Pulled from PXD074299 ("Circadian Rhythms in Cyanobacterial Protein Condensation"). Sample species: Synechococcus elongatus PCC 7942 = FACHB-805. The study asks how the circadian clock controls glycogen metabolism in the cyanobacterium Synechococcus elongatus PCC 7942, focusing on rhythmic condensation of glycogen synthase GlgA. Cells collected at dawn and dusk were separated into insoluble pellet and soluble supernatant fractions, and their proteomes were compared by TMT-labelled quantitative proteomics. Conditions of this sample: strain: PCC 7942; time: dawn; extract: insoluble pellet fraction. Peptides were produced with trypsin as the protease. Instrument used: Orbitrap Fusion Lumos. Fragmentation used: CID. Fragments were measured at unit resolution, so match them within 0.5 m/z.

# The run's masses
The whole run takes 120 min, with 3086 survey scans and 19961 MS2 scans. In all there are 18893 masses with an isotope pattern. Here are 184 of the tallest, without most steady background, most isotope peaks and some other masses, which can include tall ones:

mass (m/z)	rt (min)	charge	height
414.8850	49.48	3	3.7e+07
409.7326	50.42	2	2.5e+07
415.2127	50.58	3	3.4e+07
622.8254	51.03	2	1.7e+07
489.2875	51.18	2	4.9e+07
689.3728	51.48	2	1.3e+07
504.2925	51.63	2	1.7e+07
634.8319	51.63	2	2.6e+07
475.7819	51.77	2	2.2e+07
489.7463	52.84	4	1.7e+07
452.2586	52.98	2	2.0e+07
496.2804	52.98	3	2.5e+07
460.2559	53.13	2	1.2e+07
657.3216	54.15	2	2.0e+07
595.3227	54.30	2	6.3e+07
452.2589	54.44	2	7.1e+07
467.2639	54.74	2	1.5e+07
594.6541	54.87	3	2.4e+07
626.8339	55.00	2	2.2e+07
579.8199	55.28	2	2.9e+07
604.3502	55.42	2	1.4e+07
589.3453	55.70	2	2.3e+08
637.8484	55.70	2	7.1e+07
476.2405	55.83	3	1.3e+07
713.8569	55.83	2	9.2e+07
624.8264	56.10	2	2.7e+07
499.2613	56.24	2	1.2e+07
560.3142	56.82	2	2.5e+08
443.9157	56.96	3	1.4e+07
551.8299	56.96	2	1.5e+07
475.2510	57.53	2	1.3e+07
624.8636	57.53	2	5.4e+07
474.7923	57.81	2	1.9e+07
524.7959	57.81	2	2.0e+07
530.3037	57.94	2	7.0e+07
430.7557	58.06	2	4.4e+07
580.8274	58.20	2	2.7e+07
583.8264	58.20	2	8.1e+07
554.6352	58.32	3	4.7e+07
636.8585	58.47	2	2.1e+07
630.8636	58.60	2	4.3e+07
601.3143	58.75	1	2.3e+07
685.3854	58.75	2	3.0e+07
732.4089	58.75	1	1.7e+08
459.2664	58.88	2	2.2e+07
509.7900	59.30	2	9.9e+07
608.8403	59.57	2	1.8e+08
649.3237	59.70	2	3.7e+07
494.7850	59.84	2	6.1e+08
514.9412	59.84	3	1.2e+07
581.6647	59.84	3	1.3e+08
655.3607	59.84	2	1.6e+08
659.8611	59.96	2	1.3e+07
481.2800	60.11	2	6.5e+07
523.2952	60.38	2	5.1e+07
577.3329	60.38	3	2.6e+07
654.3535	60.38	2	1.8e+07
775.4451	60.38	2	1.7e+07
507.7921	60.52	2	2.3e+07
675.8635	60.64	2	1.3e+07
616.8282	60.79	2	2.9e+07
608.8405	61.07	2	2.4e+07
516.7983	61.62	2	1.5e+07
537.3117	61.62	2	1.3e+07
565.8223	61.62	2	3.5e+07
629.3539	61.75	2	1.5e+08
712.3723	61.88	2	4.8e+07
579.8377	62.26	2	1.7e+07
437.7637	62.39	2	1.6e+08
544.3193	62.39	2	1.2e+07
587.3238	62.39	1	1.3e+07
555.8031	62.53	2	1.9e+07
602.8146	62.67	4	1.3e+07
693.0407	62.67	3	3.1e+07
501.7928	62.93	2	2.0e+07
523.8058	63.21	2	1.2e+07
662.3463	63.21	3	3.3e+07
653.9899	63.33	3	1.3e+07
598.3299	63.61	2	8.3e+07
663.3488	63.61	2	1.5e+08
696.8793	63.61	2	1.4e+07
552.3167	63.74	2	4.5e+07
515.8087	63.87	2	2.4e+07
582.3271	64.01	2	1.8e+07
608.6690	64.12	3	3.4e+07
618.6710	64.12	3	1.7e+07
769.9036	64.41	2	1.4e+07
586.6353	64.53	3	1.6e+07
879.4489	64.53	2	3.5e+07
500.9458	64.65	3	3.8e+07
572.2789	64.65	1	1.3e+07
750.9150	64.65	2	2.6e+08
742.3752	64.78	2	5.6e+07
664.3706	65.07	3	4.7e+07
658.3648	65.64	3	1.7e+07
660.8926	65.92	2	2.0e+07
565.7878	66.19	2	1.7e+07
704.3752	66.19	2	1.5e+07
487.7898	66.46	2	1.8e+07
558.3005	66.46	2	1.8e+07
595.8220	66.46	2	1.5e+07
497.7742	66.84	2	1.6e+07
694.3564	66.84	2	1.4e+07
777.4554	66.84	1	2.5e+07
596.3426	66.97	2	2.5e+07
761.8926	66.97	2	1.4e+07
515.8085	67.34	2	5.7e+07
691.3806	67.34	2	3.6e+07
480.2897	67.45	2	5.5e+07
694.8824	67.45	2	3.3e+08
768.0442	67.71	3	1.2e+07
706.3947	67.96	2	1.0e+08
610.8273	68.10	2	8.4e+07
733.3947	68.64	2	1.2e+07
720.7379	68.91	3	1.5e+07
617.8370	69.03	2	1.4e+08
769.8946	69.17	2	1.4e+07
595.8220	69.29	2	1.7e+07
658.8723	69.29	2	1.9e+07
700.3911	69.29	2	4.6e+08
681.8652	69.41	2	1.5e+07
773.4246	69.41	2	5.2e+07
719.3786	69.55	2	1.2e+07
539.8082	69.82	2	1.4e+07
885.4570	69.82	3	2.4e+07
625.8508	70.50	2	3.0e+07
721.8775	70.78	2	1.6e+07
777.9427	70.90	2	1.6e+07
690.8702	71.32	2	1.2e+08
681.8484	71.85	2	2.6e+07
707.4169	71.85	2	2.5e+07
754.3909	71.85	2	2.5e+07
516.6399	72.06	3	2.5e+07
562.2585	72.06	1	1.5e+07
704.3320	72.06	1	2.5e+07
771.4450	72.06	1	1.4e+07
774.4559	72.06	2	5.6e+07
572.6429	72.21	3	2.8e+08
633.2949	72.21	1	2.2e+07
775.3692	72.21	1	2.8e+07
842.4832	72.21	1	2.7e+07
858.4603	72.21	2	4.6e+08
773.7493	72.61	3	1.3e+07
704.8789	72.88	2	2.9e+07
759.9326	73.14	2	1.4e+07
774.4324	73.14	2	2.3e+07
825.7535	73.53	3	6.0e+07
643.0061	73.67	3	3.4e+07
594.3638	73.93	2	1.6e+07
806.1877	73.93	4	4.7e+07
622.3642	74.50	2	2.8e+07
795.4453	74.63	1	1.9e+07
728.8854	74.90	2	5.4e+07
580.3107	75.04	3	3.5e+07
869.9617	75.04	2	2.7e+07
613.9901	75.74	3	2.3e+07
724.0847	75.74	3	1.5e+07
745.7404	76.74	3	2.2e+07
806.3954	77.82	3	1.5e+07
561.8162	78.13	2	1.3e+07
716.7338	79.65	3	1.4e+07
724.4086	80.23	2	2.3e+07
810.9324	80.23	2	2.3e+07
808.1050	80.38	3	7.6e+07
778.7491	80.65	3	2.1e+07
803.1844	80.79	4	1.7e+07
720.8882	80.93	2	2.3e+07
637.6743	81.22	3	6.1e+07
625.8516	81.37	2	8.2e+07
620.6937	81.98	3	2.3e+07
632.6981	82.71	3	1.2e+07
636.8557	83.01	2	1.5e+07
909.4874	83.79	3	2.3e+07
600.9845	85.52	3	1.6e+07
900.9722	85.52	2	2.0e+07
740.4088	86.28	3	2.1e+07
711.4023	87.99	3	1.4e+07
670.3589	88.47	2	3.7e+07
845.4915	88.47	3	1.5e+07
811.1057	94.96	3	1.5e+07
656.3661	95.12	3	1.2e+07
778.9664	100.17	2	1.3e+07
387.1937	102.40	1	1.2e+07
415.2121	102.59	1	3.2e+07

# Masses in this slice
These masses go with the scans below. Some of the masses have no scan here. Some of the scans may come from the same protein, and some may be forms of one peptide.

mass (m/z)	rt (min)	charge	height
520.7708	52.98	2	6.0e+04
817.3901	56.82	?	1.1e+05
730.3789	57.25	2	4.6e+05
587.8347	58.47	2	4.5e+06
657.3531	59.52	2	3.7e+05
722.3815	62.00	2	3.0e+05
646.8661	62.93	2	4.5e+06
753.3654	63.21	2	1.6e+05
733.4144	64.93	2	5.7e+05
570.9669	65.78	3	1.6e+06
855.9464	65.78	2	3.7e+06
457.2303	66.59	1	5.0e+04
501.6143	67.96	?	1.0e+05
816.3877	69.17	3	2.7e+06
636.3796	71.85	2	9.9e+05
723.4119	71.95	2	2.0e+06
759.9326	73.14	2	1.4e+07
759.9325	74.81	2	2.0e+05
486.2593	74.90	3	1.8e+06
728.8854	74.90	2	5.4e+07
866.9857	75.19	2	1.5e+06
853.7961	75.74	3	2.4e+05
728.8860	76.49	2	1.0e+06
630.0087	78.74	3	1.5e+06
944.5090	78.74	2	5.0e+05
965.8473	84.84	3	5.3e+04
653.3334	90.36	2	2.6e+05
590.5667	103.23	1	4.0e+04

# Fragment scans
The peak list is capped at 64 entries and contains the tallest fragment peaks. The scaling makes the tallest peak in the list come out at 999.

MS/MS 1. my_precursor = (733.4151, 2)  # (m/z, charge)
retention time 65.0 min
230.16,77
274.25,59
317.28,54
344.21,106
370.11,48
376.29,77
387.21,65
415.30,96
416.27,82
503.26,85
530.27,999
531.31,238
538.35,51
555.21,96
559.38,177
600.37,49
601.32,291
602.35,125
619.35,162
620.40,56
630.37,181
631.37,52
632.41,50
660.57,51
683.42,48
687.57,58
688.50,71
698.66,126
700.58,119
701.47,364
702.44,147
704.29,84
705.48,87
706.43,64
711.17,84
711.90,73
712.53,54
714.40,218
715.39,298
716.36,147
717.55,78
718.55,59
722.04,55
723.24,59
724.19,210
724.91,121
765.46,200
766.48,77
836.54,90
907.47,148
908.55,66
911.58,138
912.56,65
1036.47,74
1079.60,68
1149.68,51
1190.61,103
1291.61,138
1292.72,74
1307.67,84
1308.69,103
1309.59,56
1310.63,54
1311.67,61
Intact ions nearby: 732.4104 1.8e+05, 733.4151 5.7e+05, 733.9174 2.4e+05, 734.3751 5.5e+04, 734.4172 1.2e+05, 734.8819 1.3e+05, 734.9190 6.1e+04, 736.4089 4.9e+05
Peak labels: y3 (387.21), y5 (555.21), y7 (765.46), y8 (836.54), y9 (907.47), y10 (1036.47), y11 (1149.68), b1 (317.28), b3 (559.38), b4 (630.37), b5 (701.47), b7 (911.58), b9 (1079.60), b11 (1291.61), y3-NH3 (370.11), y5-NH3 (538.35), b5-H2O (683.42), b4 isotope (631.37), b5 isotope (702.44), y7 isotope (766.48), y9 isotope (908.55), b7 isotope (912.56), b11 isotope (1292.72)
Top candidate: (tmt)-SLEAAPLPAPDR [99%]
Source protein: TonB C-terminal domain-containing protein (Synpcc7942_2338, Q31KQ1)

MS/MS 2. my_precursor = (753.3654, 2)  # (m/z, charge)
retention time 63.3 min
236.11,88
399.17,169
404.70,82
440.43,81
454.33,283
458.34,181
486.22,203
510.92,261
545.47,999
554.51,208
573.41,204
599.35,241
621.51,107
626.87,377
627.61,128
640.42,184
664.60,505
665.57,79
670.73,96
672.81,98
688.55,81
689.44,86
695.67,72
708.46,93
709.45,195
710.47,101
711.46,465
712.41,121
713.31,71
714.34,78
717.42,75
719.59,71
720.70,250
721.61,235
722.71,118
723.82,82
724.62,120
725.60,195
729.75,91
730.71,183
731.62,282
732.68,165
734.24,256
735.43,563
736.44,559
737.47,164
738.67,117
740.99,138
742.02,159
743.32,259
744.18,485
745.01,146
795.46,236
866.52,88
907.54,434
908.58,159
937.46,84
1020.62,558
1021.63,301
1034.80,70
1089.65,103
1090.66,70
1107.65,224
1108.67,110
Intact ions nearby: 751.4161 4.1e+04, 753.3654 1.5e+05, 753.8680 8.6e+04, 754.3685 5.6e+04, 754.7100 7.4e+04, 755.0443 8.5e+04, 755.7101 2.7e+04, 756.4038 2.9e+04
Peak labels: y2 (236.11), y3 (399.17), y4 (486.22), y5 (599.35), y7 (795.46), y8 (866.52), b2 (454.33), b4 (640.42), b5 (711.46), b7 (907.54), b8 (1020.62), b9 (1107.65), b9++ (554.51), b11++ (664.60), b9-H2O (1089.65), parent-H2O++ (744.18), b5 isotope (712.41), b7 isotope (908.58), b8 isotope (1021.63), b9 isotope (1108.67)
Top candidate: (tmt)-HSADAPVLSYGC(cam) [99%]
Source protein: Deoxycytidine triphosphate deaminase (Synpcc7942_1900, Q31LY9)

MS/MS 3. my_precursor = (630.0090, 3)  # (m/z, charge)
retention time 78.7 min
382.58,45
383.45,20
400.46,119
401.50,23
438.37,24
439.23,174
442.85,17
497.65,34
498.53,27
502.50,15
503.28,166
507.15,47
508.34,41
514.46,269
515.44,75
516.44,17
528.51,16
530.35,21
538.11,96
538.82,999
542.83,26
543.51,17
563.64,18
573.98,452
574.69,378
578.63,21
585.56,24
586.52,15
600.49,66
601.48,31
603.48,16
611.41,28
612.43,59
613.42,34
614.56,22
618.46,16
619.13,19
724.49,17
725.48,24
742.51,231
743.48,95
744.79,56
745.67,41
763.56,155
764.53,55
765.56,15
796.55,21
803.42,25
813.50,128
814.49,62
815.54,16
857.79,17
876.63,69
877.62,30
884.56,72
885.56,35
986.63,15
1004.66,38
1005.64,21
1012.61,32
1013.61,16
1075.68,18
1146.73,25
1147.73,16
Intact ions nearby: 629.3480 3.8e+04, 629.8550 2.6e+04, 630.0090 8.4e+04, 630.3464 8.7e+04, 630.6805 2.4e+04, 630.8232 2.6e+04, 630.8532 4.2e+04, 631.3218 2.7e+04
Peak labels: y3 (400.46), y4 (514.46), y6 (742.51), y7 (813.50), y8 (884.56), y9 (1012.61), b3 (600.49), b4 (763.56), b5 (876.63), b6 (1004.66), b7 (1075.68), b8 (1146.73), b8++ (573.98), y5-H2O (611.41), y5-NH3 (612.43), y6-NH3 (725.48), y7-NH3 (796.55), y3 isotope (401.50), y4 isotope (515.44), b3 isotope (601.48), y6 isotope (743.48), b4 isotope (764.53), y7 isotope (814.49), b5 isotope (877.62), y8 isotope (885.56), b6 isotope (1005.64), y9 isotope (1013.61), b8 isotope (1147.73)
Top candidate: (tmt)-ELQYLQAAIDNPQR [99%]
Source protein: Phosphoglycerate kinase (pgk, Q31P73)

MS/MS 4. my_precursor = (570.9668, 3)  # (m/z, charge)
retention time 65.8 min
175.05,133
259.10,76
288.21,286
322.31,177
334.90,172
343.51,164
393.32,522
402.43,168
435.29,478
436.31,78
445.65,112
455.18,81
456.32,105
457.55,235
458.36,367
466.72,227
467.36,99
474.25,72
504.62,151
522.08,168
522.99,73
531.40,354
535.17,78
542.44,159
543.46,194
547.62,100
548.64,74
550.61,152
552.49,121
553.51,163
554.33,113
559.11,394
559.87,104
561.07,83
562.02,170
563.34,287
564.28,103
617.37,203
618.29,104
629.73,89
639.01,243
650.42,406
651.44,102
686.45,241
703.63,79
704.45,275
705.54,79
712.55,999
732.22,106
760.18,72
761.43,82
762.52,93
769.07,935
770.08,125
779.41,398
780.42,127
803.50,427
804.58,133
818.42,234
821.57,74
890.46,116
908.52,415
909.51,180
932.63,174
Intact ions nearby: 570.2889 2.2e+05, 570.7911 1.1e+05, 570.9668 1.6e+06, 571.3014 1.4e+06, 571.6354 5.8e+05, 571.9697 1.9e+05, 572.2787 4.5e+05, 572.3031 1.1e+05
Peak labels: y1 (175.05), y2 (288.21), y3 (435.29), y4 (563.34), y5 (650.42), y6 (779.41), y7 (908.52), y8++ (504.62), b4 (617.37), b5 (704.45), b6 (803.50), b6++ (402.43), b7 (932.63), b7++ (466.72), b8++ (531.40), b10++ (639.01), b11++ (712.55), b12++ (769.07), b6-H2O++ (393.32), b12-H2O++ (760.18), y3 isotope (436.31), y4 isotope (564.28), b4 isotope (618.29), y5 isotope (651.44), b5 isotope (705.54), y6 isotope (780.42), b6 isotope (804.58), y7 isotope (909.51)
Top candidate: (tmt)-TQGTSVEESQFLR [99%]
Source protein: Uncharacterized protein (SEA0044, Q8GIS8)

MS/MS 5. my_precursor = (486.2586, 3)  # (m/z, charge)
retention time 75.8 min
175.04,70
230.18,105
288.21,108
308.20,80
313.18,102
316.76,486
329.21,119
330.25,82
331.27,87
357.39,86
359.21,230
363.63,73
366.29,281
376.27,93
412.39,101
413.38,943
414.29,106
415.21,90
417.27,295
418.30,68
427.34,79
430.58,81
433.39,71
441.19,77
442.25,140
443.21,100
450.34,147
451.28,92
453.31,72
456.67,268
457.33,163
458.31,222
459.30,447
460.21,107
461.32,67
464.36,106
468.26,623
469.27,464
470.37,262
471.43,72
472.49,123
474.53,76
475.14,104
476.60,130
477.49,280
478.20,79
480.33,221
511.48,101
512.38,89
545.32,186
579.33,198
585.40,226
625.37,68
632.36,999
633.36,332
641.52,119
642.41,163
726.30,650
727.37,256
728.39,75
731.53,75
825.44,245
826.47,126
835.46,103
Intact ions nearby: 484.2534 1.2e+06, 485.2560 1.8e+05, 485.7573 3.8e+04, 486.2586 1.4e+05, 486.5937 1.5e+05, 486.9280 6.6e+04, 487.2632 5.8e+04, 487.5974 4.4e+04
Peak labels: y1 (175.04), y2 (288.21), y3 (417.27), y4 (545.32), y5 (632.36), y5++ (316.76), y6 (731.53), y6++ (366.29), b2 (464.36), b3 (579.33), b4 (726.30), b5 (825.44), b5++ (413.38), b6++ (456.67), b8++ (585.40), parent-H2O+++ (480.33), y3 isotope (418.30), y5 isotope (633.36), b4 isotope (727.37), b5 isotope (826.47)
Top candidate: (tmt)-AYDFVSQELR [99%]
Source protein: Photosystem II D2 protein (psbD1, P11005) (or a close relative)

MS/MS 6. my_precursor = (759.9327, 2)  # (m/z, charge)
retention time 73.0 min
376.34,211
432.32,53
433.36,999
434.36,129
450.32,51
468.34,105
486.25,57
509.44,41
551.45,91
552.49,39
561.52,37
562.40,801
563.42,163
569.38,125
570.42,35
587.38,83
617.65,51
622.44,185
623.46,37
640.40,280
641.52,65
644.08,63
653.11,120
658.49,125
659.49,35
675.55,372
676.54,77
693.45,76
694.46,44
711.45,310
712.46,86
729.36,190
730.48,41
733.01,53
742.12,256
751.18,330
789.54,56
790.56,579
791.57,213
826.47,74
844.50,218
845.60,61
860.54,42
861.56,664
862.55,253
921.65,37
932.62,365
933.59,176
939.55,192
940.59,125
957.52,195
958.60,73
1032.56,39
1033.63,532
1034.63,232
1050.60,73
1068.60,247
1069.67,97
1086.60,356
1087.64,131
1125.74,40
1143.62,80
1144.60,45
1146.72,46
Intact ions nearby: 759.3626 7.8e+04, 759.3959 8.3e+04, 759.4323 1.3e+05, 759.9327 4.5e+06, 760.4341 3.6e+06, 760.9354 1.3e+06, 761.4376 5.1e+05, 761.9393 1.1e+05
Peak labels: y1 (376.34), y2 (433.36), y3 (562.40), y4 (675.55), y5 (790.56), y6 (861.56), y7 (932.62), y8 (1033.63), y9 (1146.72), y11++ (653.11), b5 (486.25), b6 (587.38), b8 (729.36), b9 (844.50), b10 (957.52), b11 (1086.60), b12 (1143.62), b5-H2O (468.34), b6-H2O (569.38), b7-H2O (640.40), b8-H2O (711.45), b9-H2O (826.47), b10-H2O (939.55), b11-H2O (1068.60), b12-H2O (1125.74), b7 or y4-NH3 (658.49), parent-H2O++ (751.18), y2 isotope (434.36), y3 isotope (563.42), b7-H2O isotope (641.52), y4 isotope (676.54), b8-H2O isotope (712.46), b8 isotope (730.48), y5 isotope (791.57), b9 isotope (845.60), y6 isotope (862.55), y7 isotope (933.59), b10-H2O isotope (940.59), b10 isotope (958.60), y8 isotope (1034.63), b11-H2O isotope (1069.67), b11 isotope (1087.64), b12 isotope (1144.60)
Top candidate: TLASLTAADLEGK(tmt) [99%]
Source protein: Phosphoglycerate kinase (pgk, Q31P73)

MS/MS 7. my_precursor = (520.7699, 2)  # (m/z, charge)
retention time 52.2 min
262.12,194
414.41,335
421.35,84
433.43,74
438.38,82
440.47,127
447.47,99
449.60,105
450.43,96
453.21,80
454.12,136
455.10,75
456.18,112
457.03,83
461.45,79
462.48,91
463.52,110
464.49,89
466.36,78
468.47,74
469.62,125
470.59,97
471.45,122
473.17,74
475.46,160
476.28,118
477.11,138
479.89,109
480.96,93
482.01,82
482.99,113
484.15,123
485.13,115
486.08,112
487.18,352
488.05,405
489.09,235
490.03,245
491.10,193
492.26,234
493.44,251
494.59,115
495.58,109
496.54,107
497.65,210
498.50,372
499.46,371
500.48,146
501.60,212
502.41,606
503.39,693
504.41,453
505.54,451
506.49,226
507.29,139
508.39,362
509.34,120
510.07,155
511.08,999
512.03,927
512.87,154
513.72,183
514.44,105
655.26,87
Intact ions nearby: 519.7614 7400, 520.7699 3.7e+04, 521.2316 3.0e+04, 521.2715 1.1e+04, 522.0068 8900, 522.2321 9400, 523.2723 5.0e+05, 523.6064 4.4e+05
Peak labels: no assignments
Top candidate: no peptide assigned

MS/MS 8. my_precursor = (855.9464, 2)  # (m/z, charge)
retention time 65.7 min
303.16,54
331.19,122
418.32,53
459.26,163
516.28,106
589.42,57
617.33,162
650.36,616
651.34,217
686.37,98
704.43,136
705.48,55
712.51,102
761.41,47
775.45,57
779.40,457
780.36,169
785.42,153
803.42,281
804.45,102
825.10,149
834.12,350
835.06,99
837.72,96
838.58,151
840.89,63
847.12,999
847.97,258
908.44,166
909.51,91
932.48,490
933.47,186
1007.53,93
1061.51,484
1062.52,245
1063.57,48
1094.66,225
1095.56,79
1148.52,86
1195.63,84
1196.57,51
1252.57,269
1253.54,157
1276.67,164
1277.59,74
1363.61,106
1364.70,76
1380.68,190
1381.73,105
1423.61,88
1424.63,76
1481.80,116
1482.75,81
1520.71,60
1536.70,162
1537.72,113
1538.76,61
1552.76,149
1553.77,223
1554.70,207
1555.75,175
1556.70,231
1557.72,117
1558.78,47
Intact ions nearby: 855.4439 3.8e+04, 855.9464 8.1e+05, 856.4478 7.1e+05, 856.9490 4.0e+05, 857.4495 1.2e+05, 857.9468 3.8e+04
Same neutral mass as scan 4, in a different charge state and at about the same time. Shared peaks include scan 4's b4, b5, b6, b7, y5, y6 and y7.
Peak labels: y5 (650.36), y6 (779.40), y7 (908.44), y8 (1007.53), y9 (1094.66), y10 (1195.63), y11 (1252.57), y12 (1380.68), b1 (331.19), b2 (459.26), b3 (516.28), b4 (617.33), b5 (704.43), b6 (803.42), b7 (932.48), b8 (1061.51), b9 (1148.52), b10 (1276.67), b11 (1423.61), b12 (1536.70), y3-NH3 (418.32), y6-H2O (761.41), y12-NH3 (1363.61), b5-H2O (686.37), b6-H2O (785.42), a1 (303.16), a6 (775.45), parent-H2O++ (847.12), y5 isotope (651.34), b5 isotope (705.48), y6 isotope (780.36), b6 isotope (804.45), y7 isotope (909.51), b7 isotope (933.47), b8 isotope (1062.52), y9 isotope (1095.56), y10 isotope (1196.57), y11 isotope (1253.54), b10 isotope (1277.59), y12-NH3 isotope (1364.70), y12 isotope (1381.73), b11 isotope (1424.63), b12 isotope (1537.72)
Top candidate: (tmt)-TQGTSVEESQFLR [99%]
Source protein: Uncharacterized protein (SEA0044, Q8GIS8)

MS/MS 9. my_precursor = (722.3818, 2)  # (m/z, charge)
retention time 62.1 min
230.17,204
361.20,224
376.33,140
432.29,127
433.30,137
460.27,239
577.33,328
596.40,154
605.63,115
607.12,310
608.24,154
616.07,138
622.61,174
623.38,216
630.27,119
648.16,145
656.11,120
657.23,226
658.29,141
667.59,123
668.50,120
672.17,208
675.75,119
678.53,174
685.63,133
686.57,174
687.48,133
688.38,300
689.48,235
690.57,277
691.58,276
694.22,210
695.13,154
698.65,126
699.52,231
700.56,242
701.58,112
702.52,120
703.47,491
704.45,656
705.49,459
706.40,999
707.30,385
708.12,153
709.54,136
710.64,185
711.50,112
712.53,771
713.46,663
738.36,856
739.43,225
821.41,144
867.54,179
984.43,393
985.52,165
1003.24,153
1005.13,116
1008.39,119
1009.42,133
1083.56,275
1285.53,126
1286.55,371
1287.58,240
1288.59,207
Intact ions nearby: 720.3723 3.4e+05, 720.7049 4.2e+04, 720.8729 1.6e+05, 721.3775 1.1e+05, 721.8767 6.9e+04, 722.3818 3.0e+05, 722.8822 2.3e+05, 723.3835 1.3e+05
Peak labels: y1 (376.33), y4 (577.33), y5 (706.40), y6 (821.41), y7 (984.43), y8 (1083.56), b1 (361.20), b2 (460.27), b3 (623.38), b4 (738.36), b5 (867.54), a2 (432.29), y5 isotope (707.30), b4 isotope (739.43), y7 isotope (985.52)
Top candidate: (tmt)-MVYDEGGSK(tmt) [99%]
Source protein: Phosphoenolpyruvate synthase (Synpcc7942_0781, Q31Q56)

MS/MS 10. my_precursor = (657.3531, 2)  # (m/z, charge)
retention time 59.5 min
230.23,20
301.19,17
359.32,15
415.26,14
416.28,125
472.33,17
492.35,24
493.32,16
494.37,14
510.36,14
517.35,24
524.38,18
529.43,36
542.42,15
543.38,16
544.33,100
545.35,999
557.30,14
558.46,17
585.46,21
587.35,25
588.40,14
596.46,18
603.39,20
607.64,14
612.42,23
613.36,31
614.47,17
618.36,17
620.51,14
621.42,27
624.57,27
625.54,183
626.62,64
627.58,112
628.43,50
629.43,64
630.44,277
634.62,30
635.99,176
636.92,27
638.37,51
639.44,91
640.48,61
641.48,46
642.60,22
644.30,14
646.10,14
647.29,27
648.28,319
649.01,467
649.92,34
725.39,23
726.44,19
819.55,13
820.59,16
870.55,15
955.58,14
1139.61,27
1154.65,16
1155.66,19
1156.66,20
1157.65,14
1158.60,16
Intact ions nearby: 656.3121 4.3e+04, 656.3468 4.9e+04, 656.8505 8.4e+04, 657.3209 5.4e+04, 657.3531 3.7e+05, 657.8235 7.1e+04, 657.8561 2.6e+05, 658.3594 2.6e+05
Peak labels: b11 (1139.61), a6 (587.35), parent-H2O++ (648.28)
Top candidate: (ac)-MTIAVGRAPAER [35%]; else none of these [65%]
Source protein: Photosystem II D2 protein (psbD1, P11005) (or a close relative), if the peptide is right

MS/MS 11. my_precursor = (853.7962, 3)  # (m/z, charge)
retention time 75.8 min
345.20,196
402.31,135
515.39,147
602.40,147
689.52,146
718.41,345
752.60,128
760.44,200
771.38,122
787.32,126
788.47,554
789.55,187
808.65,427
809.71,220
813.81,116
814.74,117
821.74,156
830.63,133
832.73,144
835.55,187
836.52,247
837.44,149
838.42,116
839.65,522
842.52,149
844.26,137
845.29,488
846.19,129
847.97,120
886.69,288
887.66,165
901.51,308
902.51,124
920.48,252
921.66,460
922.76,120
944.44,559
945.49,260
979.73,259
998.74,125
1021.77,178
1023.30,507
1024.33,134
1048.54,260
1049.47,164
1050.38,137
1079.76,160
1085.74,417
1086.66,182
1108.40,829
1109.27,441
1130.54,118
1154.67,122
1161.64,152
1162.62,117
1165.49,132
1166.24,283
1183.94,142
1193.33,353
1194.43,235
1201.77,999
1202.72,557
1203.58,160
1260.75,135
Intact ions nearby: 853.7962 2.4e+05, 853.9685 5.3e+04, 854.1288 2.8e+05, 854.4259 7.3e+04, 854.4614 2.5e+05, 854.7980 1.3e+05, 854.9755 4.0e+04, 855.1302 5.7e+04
Peak labels: y6 (718.41), y8 (944.44), y15++ (886.69), y17++ (979.73), y18++ (1023.30), y19++ (1079.76), y20++ (1108.40), b1 (345.20), b2 (402.31), b3 (515.39), b4 (602.40), b6 (788.47), b7 (901.51), b8 (1048.54), b9 (1161.64), b10 (1260.75), b13++ (808.65), b15++ (921.66), b17++ (1021.77), b18++ (1085.74), b20++ (1193.33), a6 (760.44), b6 isotope (789.55), b7 isotope (902.51), y8 isotope (945.49), b8 isotope (1049.47), b9 isotope (1162.62)
Top candidate: (tmt)-DGLSGELFIVQARPETVQSQR [99%]
Source protein: Phosphoenolpyruvate synthase (Synpcc7942_0781, Q31Q56)

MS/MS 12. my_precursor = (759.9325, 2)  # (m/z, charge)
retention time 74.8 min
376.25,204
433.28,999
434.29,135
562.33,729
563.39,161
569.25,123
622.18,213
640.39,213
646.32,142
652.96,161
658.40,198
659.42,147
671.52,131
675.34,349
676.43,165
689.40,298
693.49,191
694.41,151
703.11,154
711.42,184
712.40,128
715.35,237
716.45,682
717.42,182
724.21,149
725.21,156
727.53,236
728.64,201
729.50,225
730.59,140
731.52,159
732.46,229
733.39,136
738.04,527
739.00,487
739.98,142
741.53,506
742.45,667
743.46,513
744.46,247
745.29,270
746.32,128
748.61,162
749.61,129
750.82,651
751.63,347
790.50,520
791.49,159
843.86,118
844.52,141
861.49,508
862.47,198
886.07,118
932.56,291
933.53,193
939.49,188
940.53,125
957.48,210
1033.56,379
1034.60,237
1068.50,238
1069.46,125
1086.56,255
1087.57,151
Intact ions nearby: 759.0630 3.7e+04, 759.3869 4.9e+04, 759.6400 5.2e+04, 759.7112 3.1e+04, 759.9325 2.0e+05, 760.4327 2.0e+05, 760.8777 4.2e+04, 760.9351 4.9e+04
Same precursor as scan 6, but 2 min later. Shared peaks include scan 6's y2, y3, y4, y5, y6, y7, y8 and y11++.
Peak labels: y1 (376.25), y2 (433.28), y3 (562.33), y4 (675.34), y5 (790.50), y6 (861.49), y7 (932.56), y8 (1033.56), y11++ (652.96), b7 (658.40), b8 (729.50), b9 (844.52), b10 (957.48), b11 (1086.56), b6-H2O (569.25), b7-H2O (640.39), b8-H2O (711.42), b10-H2O (939.49), b11-H2O (1068.50), parent-H2O++ (750.82), y2 isotope (434.29), y3 isotope (563.39), y4 isotope (676.43), b8 isotope (730.59), y5 isotope (791.49), y6 isotope (862.47), y7 isotope (933.53), b10-H2O isotope (940.53), y8 isotope (1034.60), b11-H2O isotope (1069.46), b11 isotope (1087.57)
Top candidate: TLASLTAADLEGK(tmt) [99%]
Source protein: Phosphoglycerate kinase (pgk, Q31P73)

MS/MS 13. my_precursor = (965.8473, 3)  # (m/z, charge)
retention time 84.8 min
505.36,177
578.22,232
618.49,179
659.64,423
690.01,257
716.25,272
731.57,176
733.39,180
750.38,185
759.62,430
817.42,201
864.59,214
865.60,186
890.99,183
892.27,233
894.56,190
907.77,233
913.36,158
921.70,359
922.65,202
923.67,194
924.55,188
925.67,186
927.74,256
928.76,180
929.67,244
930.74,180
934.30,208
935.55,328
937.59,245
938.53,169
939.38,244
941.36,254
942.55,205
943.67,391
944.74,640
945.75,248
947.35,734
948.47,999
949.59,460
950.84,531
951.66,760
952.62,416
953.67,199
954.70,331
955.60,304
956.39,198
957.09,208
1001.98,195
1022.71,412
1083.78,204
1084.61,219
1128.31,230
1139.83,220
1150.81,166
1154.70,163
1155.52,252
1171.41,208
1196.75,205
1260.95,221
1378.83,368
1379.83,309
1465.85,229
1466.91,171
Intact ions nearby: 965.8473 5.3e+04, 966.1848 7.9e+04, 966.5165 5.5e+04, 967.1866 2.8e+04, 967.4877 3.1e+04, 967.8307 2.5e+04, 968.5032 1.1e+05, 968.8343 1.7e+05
Peak labels: y2 (505.36), y3 (618.49), y4 (731.57), y5 (894.56), y6 (951.66), y7 (1022.71), y10 (1378.83), y10++ (690.01), y11 (1465.85), y11++ (733.39), y19++ (1150.81), b10 (1154.70), b11++ (659.64), b12++ (716.25), b13++ (759.62), b16++ (937.59), b18++ (1001.98), b20++ (1139.83), b22++ (1260.95), b6-H2O or b13-H2O++ (750.38), y6 isotope (952.62), y10 isotope (1379.83), y11 isotope (1466.91)
Top candidate: (tmt)-AHASTAGVTEYLSPC(cam)VAGYLLEK(tmt) [99%]
Source protein: Phosphoglycerate kinase (pgk, Q31P73)

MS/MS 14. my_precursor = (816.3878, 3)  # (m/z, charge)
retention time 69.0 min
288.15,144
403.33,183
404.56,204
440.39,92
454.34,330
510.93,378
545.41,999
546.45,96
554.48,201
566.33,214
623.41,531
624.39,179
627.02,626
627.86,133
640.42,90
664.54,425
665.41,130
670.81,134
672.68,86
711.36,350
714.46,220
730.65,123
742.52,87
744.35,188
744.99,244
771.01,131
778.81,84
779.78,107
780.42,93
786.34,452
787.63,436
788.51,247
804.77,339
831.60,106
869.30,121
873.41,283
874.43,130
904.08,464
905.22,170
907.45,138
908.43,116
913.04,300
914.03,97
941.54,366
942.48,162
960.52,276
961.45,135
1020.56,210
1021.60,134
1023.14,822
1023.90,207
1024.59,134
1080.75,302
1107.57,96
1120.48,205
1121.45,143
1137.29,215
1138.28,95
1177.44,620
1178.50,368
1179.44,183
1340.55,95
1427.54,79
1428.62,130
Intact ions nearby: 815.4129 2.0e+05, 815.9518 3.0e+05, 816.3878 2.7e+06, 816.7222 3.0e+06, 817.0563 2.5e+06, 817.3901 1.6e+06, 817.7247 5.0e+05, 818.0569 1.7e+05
Compared with scan 2, the neutral mass is about 941.43 Da heavier. Shared peaks include that scan's b4, b5, b7, b8, b9, b9++ and b11++. Moved by the same mass: that scan's y2 to 1177.44 (y10 here), y3 to 1340.55 (y11 here), y4 to 1427.54 (y12 here).
Peak labels: y2 (288.15), y3 (403.33), y4 (566.33), y5 (623.41), y6 (786.34), y7 (873.41), y8 (960.52), y9 (1120.48), y10 (1177.44), y11 (1340.55), y11++ (670.81), y12 (1427.54), y12++ (714.46), y13++ (771.01), y15++ (869.30), b4 (640.42), b5 (711.36), b7 (907.45), b8 (1020.56), b8++ (510.93), b9 (1107.57), b9++ (554.48), b11++ (664.54), b12++ (744.35), b13++ (787.63), b14++ (831.60), b15++ (913.04), b16++ (941.54), b17++ (1023.14), b18++ (1080.75), b19++ (1137.29), b10-H2O++ (627.02), a6 (780.42), b2 or b7++ (454.34), b15-H2O++ or y16++ (904.08), y5 isotope (624.39), y7 isotope (874.43), y8 isotope (961.45), b8 isotope (1021.60), y9 isotope (1121.45), y10 isotope (1178.50)
Top candidate: (tmt)-HSADAPVLSYGC(cam)SSYGYDLR [99%]
Source protein: Deoxycytidine triphosphate deaminase (Synpcc7942_1900, Q31LY9)

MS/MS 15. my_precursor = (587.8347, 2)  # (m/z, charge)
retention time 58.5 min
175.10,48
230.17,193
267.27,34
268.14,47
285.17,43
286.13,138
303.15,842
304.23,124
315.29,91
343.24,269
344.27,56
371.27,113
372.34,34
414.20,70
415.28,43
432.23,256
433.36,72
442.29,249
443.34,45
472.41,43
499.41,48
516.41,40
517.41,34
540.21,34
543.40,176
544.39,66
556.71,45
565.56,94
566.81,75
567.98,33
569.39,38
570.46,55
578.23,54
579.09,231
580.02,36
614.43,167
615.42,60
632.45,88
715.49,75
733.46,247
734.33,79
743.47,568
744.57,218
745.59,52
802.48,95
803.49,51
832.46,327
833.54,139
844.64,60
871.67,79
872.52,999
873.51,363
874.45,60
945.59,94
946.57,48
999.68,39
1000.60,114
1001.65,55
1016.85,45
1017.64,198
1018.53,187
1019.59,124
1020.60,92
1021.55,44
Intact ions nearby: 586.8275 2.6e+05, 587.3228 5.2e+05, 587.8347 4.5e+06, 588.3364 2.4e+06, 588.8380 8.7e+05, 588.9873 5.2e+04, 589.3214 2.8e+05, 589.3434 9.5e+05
Peak labels: y1 (175.10), y2 (303.15), y3 (432.23), y5 (632.45), y6 (733.46), y7 (832.46), b1 (343.24), b2 (442.29), b3 (543.40), b4 (614.43), b5 (743.47), b6 (872.52), b7 (1000.60), y2-H2O (285.17), y2-NH3 (286.13), a1 (315.29), parent-H2O++ (579.09), y3 isotope (433.36), b2 isotope (443.34), b3 isotope (544.39), b4 isotope (615.42), y6 isotope (734.33), b5 isotope (744.57), y7 isotope (833.54), b6 isotope (873.51), b7 isotope (1001.65)
Top candidate: (tmt)-LVTAEEQR [99%]
Source protein: Uncharacterized protein (Synpcc7942_1078, Q31PB1)

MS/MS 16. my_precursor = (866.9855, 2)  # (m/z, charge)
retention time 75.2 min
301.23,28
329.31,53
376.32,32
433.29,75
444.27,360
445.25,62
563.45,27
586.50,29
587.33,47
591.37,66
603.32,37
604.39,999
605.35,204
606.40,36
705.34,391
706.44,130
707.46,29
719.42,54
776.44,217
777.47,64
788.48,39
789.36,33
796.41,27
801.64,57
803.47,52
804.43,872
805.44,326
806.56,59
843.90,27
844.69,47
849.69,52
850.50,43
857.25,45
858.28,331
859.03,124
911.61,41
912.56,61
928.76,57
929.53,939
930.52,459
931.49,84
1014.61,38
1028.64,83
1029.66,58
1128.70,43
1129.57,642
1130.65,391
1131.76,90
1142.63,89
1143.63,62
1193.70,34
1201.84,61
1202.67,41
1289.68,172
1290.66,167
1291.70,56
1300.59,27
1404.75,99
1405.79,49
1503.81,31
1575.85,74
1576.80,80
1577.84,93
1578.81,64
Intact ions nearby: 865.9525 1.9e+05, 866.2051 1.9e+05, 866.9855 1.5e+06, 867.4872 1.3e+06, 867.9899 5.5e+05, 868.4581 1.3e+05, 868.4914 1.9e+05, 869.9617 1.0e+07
Peak labels: y1 (376.32), y2 (433.29), y4 (604.39), y5 (719.42), y7 (929.53), y8 (1028.64), y9 (1142.63), y10 (1289.68), y11 (1404.75), b1 (329.31), b2 (444.27), b3 (591.37), b4 (705.34), b5 (804.43), b7 (1014.61), b8 (1129.57), b10 (1300.59), y4-NH3 (587.33), y7-H2O (911.61), y7-NH3 (912.56), a1 (301.23), a5 (776.44), parent-H2O++ (858.28), b2 isotope (445.25), y4 isotope (605.35), b4 isotope (706.44), b5 isotope (805.44), y7 isotope (930.52), y8 isotope (1029.66), b8 isotope (1130.65), y9 isotope (1143.63), y10 isotope (1290.66), y11 isotope (1405.79)
Top candidate: (tmt)-VDFNVPLDGNGK(tmt) [99%]
Source protein: Phosphoglycerate kinase (pgk, Q31P73)

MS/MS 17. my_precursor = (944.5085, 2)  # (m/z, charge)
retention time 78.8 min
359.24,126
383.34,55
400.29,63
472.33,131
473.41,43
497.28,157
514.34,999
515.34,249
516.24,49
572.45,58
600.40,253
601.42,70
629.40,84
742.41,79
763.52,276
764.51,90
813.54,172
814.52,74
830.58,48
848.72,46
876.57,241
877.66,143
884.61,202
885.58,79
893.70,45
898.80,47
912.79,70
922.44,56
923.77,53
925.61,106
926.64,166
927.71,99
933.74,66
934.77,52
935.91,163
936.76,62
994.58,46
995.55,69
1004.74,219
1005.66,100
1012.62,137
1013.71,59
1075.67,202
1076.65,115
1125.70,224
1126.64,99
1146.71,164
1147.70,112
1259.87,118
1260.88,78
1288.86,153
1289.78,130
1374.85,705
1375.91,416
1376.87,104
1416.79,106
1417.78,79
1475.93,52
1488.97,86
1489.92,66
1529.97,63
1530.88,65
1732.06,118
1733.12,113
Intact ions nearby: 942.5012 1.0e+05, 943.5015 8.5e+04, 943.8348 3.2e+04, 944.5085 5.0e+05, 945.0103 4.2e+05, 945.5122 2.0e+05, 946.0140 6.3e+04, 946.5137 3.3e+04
Same neutral mass as scan 3, in a different charge state and at about the same time. The peaks in common include that scan's b7, b8, y3, y4, y6, y7, y8 and y9.
Peak labels: y3 (400.29), y4 (514.34), y5 (629.40), y6 (742.41), y7 (813.54), y8 (884.61), y9 (1012.62), y10 (1125.70), y11 (1288.86), y12 (1416.79), y13 (1529.97), b1 (359.24), b2 (472.33), b3 (600.40), b4 (763.52), b5 (876.57), b6 (1004.74), b7 (1075.67), b8 (1146.71), b9 (1259.87), b10 (1374.85), b11 (1488.97), y3-NH3 (383.34), y4-NH3 (497.28), y9-H2O (994.58), y9-NH3 (995.55), a3 (572.45), a5 (848.72), parent-H2O++ (935.91), b2 isotope (473.41), y4 isotope (515.34), b3 isotope (601.42), b4 isotope (764.51), y7 isotope (814.52), b5 isotope (877.66), y8 isotope (885.58), b6 isotope (1005.66), y9 isotope (1013.71), b7 isotope (1076.65), y10 isotope (1126.64), b8 isotope (1147.70), b9 isotope (1260.88), y11 isotope (1289.78), b10 isotope (1375.91), y12 isotope (1417.78), b11 isotope (1489.92), y13 isotope (1530.88)
Top candidate: (tmt)-ELQYLQAAIDNPQR [99%]
Source protein: Phosphoglycerate kinase (pgk, Q31P73)

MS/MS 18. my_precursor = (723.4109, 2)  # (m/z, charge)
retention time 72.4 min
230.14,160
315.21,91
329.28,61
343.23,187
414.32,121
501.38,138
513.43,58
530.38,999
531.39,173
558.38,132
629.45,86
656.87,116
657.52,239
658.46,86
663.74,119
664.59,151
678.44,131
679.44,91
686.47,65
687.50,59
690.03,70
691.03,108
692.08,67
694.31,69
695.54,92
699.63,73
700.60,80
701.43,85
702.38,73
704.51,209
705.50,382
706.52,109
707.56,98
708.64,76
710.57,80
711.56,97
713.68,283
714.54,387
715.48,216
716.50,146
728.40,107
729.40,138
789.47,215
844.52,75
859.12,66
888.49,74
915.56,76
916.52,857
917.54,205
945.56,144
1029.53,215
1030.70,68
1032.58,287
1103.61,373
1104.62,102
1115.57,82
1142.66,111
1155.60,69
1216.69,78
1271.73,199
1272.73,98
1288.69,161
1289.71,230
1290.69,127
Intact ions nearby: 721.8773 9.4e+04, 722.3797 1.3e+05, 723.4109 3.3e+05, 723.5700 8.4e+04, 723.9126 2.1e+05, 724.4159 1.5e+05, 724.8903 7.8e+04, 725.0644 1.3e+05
Peak labels: y4 (530.38), y7 (789.47), y8 (888.49), y9 (945.56), y10 (1032.58), y11 (1103.61), b1 (343.23), b2 (414.32), b3 (501.38), b4 (558.38), b5 (657.52), b8 (916.52), b9 (1029.53), b10 (1142.66), b11 (1271.73), y4-NH3 (513.43), a1 (315.21), a5 (629.45), a6 (686.47), parent-H2O++ (714.54), y4 isotope (531.39), b5 isotope (658.46), b8 isotope (917.54), b9 isotope (1030.70), y11 isotope (1104.62), b11 isotope (1272.73)
Top candidate: (tmt)-LASGVGSDLLER [99%]
Source protein: Flavin prenyltransferase UbiX (ubiX, Q31LX9)

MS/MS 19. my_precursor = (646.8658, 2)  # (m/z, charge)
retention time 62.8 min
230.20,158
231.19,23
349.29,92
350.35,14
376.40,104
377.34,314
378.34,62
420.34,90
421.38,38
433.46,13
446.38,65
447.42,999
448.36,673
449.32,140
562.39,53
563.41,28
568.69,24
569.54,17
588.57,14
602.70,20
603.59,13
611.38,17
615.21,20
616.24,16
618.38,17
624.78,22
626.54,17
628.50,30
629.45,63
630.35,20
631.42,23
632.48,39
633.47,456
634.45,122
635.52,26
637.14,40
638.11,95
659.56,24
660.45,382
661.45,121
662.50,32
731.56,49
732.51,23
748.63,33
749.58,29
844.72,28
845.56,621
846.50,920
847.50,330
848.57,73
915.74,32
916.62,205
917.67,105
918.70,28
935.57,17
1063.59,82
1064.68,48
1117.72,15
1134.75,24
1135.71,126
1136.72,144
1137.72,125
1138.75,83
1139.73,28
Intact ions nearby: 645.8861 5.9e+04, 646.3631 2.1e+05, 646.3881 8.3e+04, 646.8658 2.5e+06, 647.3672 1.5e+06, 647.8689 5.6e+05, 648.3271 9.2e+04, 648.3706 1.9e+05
Peak labels: y1 (376.40), y2 (447.42), y3 (562.39), y4 (633.47), y5 (748.63), y6 (845.56), y7 (916.62), b1 (377.34), b4 (660.45), b6 (846.50), a1 (349.29), a2 (420.34), a4 (632.48), parent-H2O++ (638.11), b1 isotope (378.34), y4 isotope (634.45), b4 isotope (661.45), b6 isotope (847.50), y7 isotope (917.67)
Top candidate: (tmt)-FAPDAN(deam)AK(tmt) [99%]
Source protein: Phosphoglycerate kinase (pgk, Q31P73)

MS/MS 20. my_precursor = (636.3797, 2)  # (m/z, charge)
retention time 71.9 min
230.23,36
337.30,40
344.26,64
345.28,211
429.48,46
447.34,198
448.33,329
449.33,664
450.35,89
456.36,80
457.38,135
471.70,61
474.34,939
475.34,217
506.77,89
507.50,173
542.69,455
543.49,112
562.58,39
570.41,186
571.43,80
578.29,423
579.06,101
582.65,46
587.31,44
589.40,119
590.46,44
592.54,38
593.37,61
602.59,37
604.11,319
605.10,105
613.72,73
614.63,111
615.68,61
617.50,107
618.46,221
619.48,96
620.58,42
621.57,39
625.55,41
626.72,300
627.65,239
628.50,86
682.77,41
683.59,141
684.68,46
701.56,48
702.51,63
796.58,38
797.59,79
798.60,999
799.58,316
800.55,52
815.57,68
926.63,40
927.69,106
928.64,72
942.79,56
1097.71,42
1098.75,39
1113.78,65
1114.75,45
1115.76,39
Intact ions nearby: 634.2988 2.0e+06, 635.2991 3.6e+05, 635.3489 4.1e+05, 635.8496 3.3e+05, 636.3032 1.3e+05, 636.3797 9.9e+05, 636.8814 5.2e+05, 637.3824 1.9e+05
Peak labels: y3 (345.28), y4 (474.34), y5 (589.40), y6 (702.51), y7 (815.57), b1 (344.26), b2 (457.38), b3 (570.41), b4 (683.59), b5 (798.60), b6 (927.69), b8 (1097.71), y4-H2O (456.36), y7-H2O (797.59), a2 (429.48), y4 isotope (475.34), y5 isotope (590.46), b4 isotope (684.68), b5 isotope (799.58)
Top candidate: (tmt)-NILLN(deam)EGIR [99%]
Source protein: Photosystem II D2 protein (psbD1, P11005) (or a close relative)

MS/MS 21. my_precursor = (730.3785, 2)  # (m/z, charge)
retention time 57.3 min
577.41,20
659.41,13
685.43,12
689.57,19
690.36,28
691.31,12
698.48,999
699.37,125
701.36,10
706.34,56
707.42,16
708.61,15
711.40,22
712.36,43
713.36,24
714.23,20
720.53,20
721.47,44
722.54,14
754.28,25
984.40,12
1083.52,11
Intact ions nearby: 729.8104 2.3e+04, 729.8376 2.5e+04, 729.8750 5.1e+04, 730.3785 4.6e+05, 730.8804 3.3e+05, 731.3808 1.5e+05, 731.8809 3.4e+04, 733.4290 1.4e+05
Peak labels: y5 (706.34), b4 (754.28), parent-H2O++ (721.47), y5 isotope (707.42)
Top candidate: (tmt)-M(ox)VYDEGGSK(tmt) [90%]
Source protein: Phosphoenolpyruvate synthase (Synpcc7942_0781, Q31Q56)

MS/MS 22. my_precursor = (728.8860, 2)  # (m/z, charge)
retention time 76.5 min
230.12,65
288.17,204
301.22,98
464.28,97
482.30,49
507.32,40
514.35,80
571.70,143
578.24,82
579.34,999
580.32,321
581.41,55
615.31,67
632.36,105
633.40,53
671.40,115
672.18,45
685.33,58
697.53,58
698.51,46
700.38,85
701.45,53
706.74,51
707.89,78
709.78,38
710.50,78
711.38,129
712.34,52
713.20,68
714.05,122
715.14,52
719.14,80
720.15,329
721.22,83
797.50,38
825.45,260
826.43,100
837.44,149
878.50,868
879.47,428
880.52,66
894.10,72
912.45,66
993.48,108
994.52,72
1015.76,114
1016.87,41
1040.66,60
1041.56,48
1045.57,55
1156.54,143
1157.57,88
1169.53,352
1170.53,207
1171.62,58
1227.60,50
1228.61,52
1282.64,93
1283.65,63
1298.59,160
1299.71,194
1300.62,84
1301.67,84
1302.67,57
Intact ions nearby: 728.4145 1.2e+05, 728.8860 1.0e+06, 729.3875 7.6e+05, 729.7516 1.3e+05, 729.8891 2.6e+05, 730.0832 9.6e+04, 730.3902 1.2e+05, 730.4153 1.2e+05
The same neutral mass as scan 5, at another charge. The peaks in common include scan 5's b2, b3, b5, y2 and y5.
Peak labels: y2 (288.17), y5 (632.36), y7 (878.50), y8 (993.48), y9 (1156.54), b1 (301.22), b2 (464.28), b3 (579.34), b5 (825.45), b6 (912.45), b7 (1040.66), b8 (1169.53), b9 (1282.64), y5-NH3 (615.31), a5 (797.50), parent-H2O++ (720.15), b3 isotope (580.32), y5 isotope (633.40), b5 isotope (826.43), y7 isotope (879.47), y8 isotope (994.52), b7 isotope (1041.56), y9 isotope (1157.57), b8 isotope (1170.53), b9 isotope (1283.65)
Top candidate: (tmt)-AYDFVSQELR [99%]
Source protein: Photosystem II D2 protein (psbD1, P11005) (or a close relative)

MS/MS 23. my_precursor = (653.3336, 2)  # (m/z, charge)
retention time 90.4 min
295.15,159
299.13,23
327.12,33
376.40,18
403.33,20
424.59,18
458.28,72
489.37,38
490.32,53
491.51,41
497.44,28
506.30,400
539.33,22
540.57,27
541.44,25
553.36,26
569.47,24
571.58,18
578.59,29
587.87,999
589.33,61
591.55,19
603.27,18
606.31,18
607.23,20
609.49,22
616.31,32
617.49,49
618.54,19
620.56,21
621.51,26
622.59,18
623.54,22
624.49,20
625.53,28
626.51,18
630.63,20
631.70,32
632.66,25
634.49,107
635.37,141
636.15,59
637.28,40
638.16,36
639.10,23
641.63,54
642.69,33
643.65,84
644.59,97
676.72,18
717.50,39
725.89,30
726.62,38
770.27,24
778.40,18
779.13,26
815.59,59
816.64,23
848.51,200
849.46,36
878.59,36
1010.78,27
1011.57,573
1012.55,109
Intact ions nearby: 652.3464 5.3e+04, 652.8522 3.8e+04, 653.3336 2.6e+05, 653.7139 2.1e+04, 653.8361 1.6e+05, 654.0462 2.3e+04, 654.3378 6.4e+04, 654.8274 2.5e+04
Peak labels: y2 (295.15), y3 (458.28), y4 (589.33), b3 (489.37), b5 (717.50), b6 (848.51), b7 (1011.57), parent-H2O++ (644.59), b6 isotope (849.46), b7 isotope (1012.55)
Top candidate: (tmt)-ASTDLMYYI [98%]
Source protein: Transcriptional regulator, BadM/Rrf2 family (Synpcc7942_1465, Q31N74)

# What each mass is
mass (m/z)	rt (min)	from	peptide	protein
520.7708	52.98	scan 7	unknown	-
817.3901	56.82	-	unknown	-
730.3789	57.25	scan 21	(tmt)-M(ox)VYDEGGSK(tmt)	Phosphoenolpyruvate synthase (Q31Q56)
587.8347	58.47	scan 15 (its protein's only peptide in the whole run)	(tmt)-LVTAEEQR	Uncharacterized protein (Q31PB1) (rests on one peptide)
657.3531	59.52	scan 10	(ac)-MTIAVGRAPAER (only a guess)	psbD1 (or a close relative), if the peptide is right
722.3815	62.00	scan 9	(tmt)-MVYDEGGSK(tmt)	Phosphoenolpyruvate synthase (Q31Q56)
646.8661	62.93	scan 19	(tmt)-FAPDAN(deam)AK(tmt)	pgk
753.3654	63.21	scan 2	(tmt)-HSADAPVLSYGC(cam)	Deoxycytidine triphosphate deaminase (Q31LY9)
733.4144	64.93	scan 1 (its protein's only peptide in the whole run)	(tmt)-SLEAAPLPAPDR	TonB C-terminal domain-containing protein (Q31KQ1) (rests on one peptide)
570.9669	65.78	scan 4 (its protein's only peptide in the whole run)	(tmt)-TQGTSVEESQFLR	Uncharacterized protein (Q8GIS8) (rests on one peptide)
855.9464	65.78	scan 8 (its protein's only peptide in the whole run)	(tmt)-TQGTSVEESQFLR	Uncharacterized protein (Q8GIS8) (rests on one peptide)
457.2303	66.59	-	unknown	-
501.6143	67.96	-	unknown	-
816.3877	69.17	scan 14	(tmt)-HSADAPVLSYGC(cam)SSYGYDLR	Deoxycytidine triphosphate deaminase (Q31LY9)
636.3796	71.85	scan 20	(tmt)-NILLN(deam)EGIR	psbD1 (or a close relative)
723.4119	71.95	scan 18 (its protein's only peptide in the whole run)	(tmt)-LASGVGSDLLER	ubiX (rests on one peptide)
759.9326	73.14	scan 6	TLASLTAADLEGK(tmt)	pgk
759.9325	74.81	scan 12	TLASLTAADLEGK(tmt)	pgk
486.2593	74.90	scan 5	(tmt)-AYDFVSQELR	psbD1 (or a close relative)
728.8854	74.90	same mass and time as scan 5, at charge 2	(tmt)-AYDFVSQELR	psbD1 (or a close relative)
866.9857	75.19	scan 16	(tmt)-VDFNVPLDGNGK(tmt)	pgk
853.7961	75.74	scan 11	(tmt)-DGLSGELFIVQARPETVQSQR	Phosphoenolpyruvate synthase (Q31Q56)
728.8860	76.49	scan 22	(tmt)-AYDFVSQELR	psbD1 (or a close relative)
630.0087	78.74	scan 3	(tmt)-ELQYLQAAIDNPQR	pgk
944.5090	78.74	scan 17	(tmt)-ELQYLQAAIDNPQR	pgk
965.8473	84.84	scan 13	(tmt)-AHASTAGVTEYLSPC(cam)VAGYLLEK(tmt)	pgk
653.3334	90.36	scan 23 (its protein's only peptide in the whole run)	(tmt)-ASTDLMYYI	Transcriptional regulator, BadM/Rrf2 family (Q31N74) (rests on one peptide)
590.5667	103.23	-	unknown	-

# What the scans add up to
- Scans 2 and 14: 2 peptides of Deoxycytidine triphosphate deaminase (Synpcc7942_1900, Q31LY9). These scans cover residues 27-46 of its 193 residues.
- Scans 3, 6, 12, 13, 16, 17 and 19: 5 peptides of Phosphoglycerate kinase (pgk, Q31P73). These scans cover residues 5-17, 23-34, 156-192 and 277-284 of its 402 residues.
- Scans 5, 20 and 22: 2 peptides of Photosystem II D2 protein (psbD1, P11005). These scans cover residues 295-304 and 318-326 of its 352 residues. Each could also come from a close relative. Scan 10 may belong here too.
- Scans 9, 11 and 21: 2 peptides of Phosphoenolpyruvate synthase (Synpcc7942_0781, Q31Q56). These scans cover residues 299-307 and 360-380 of its 838 residues.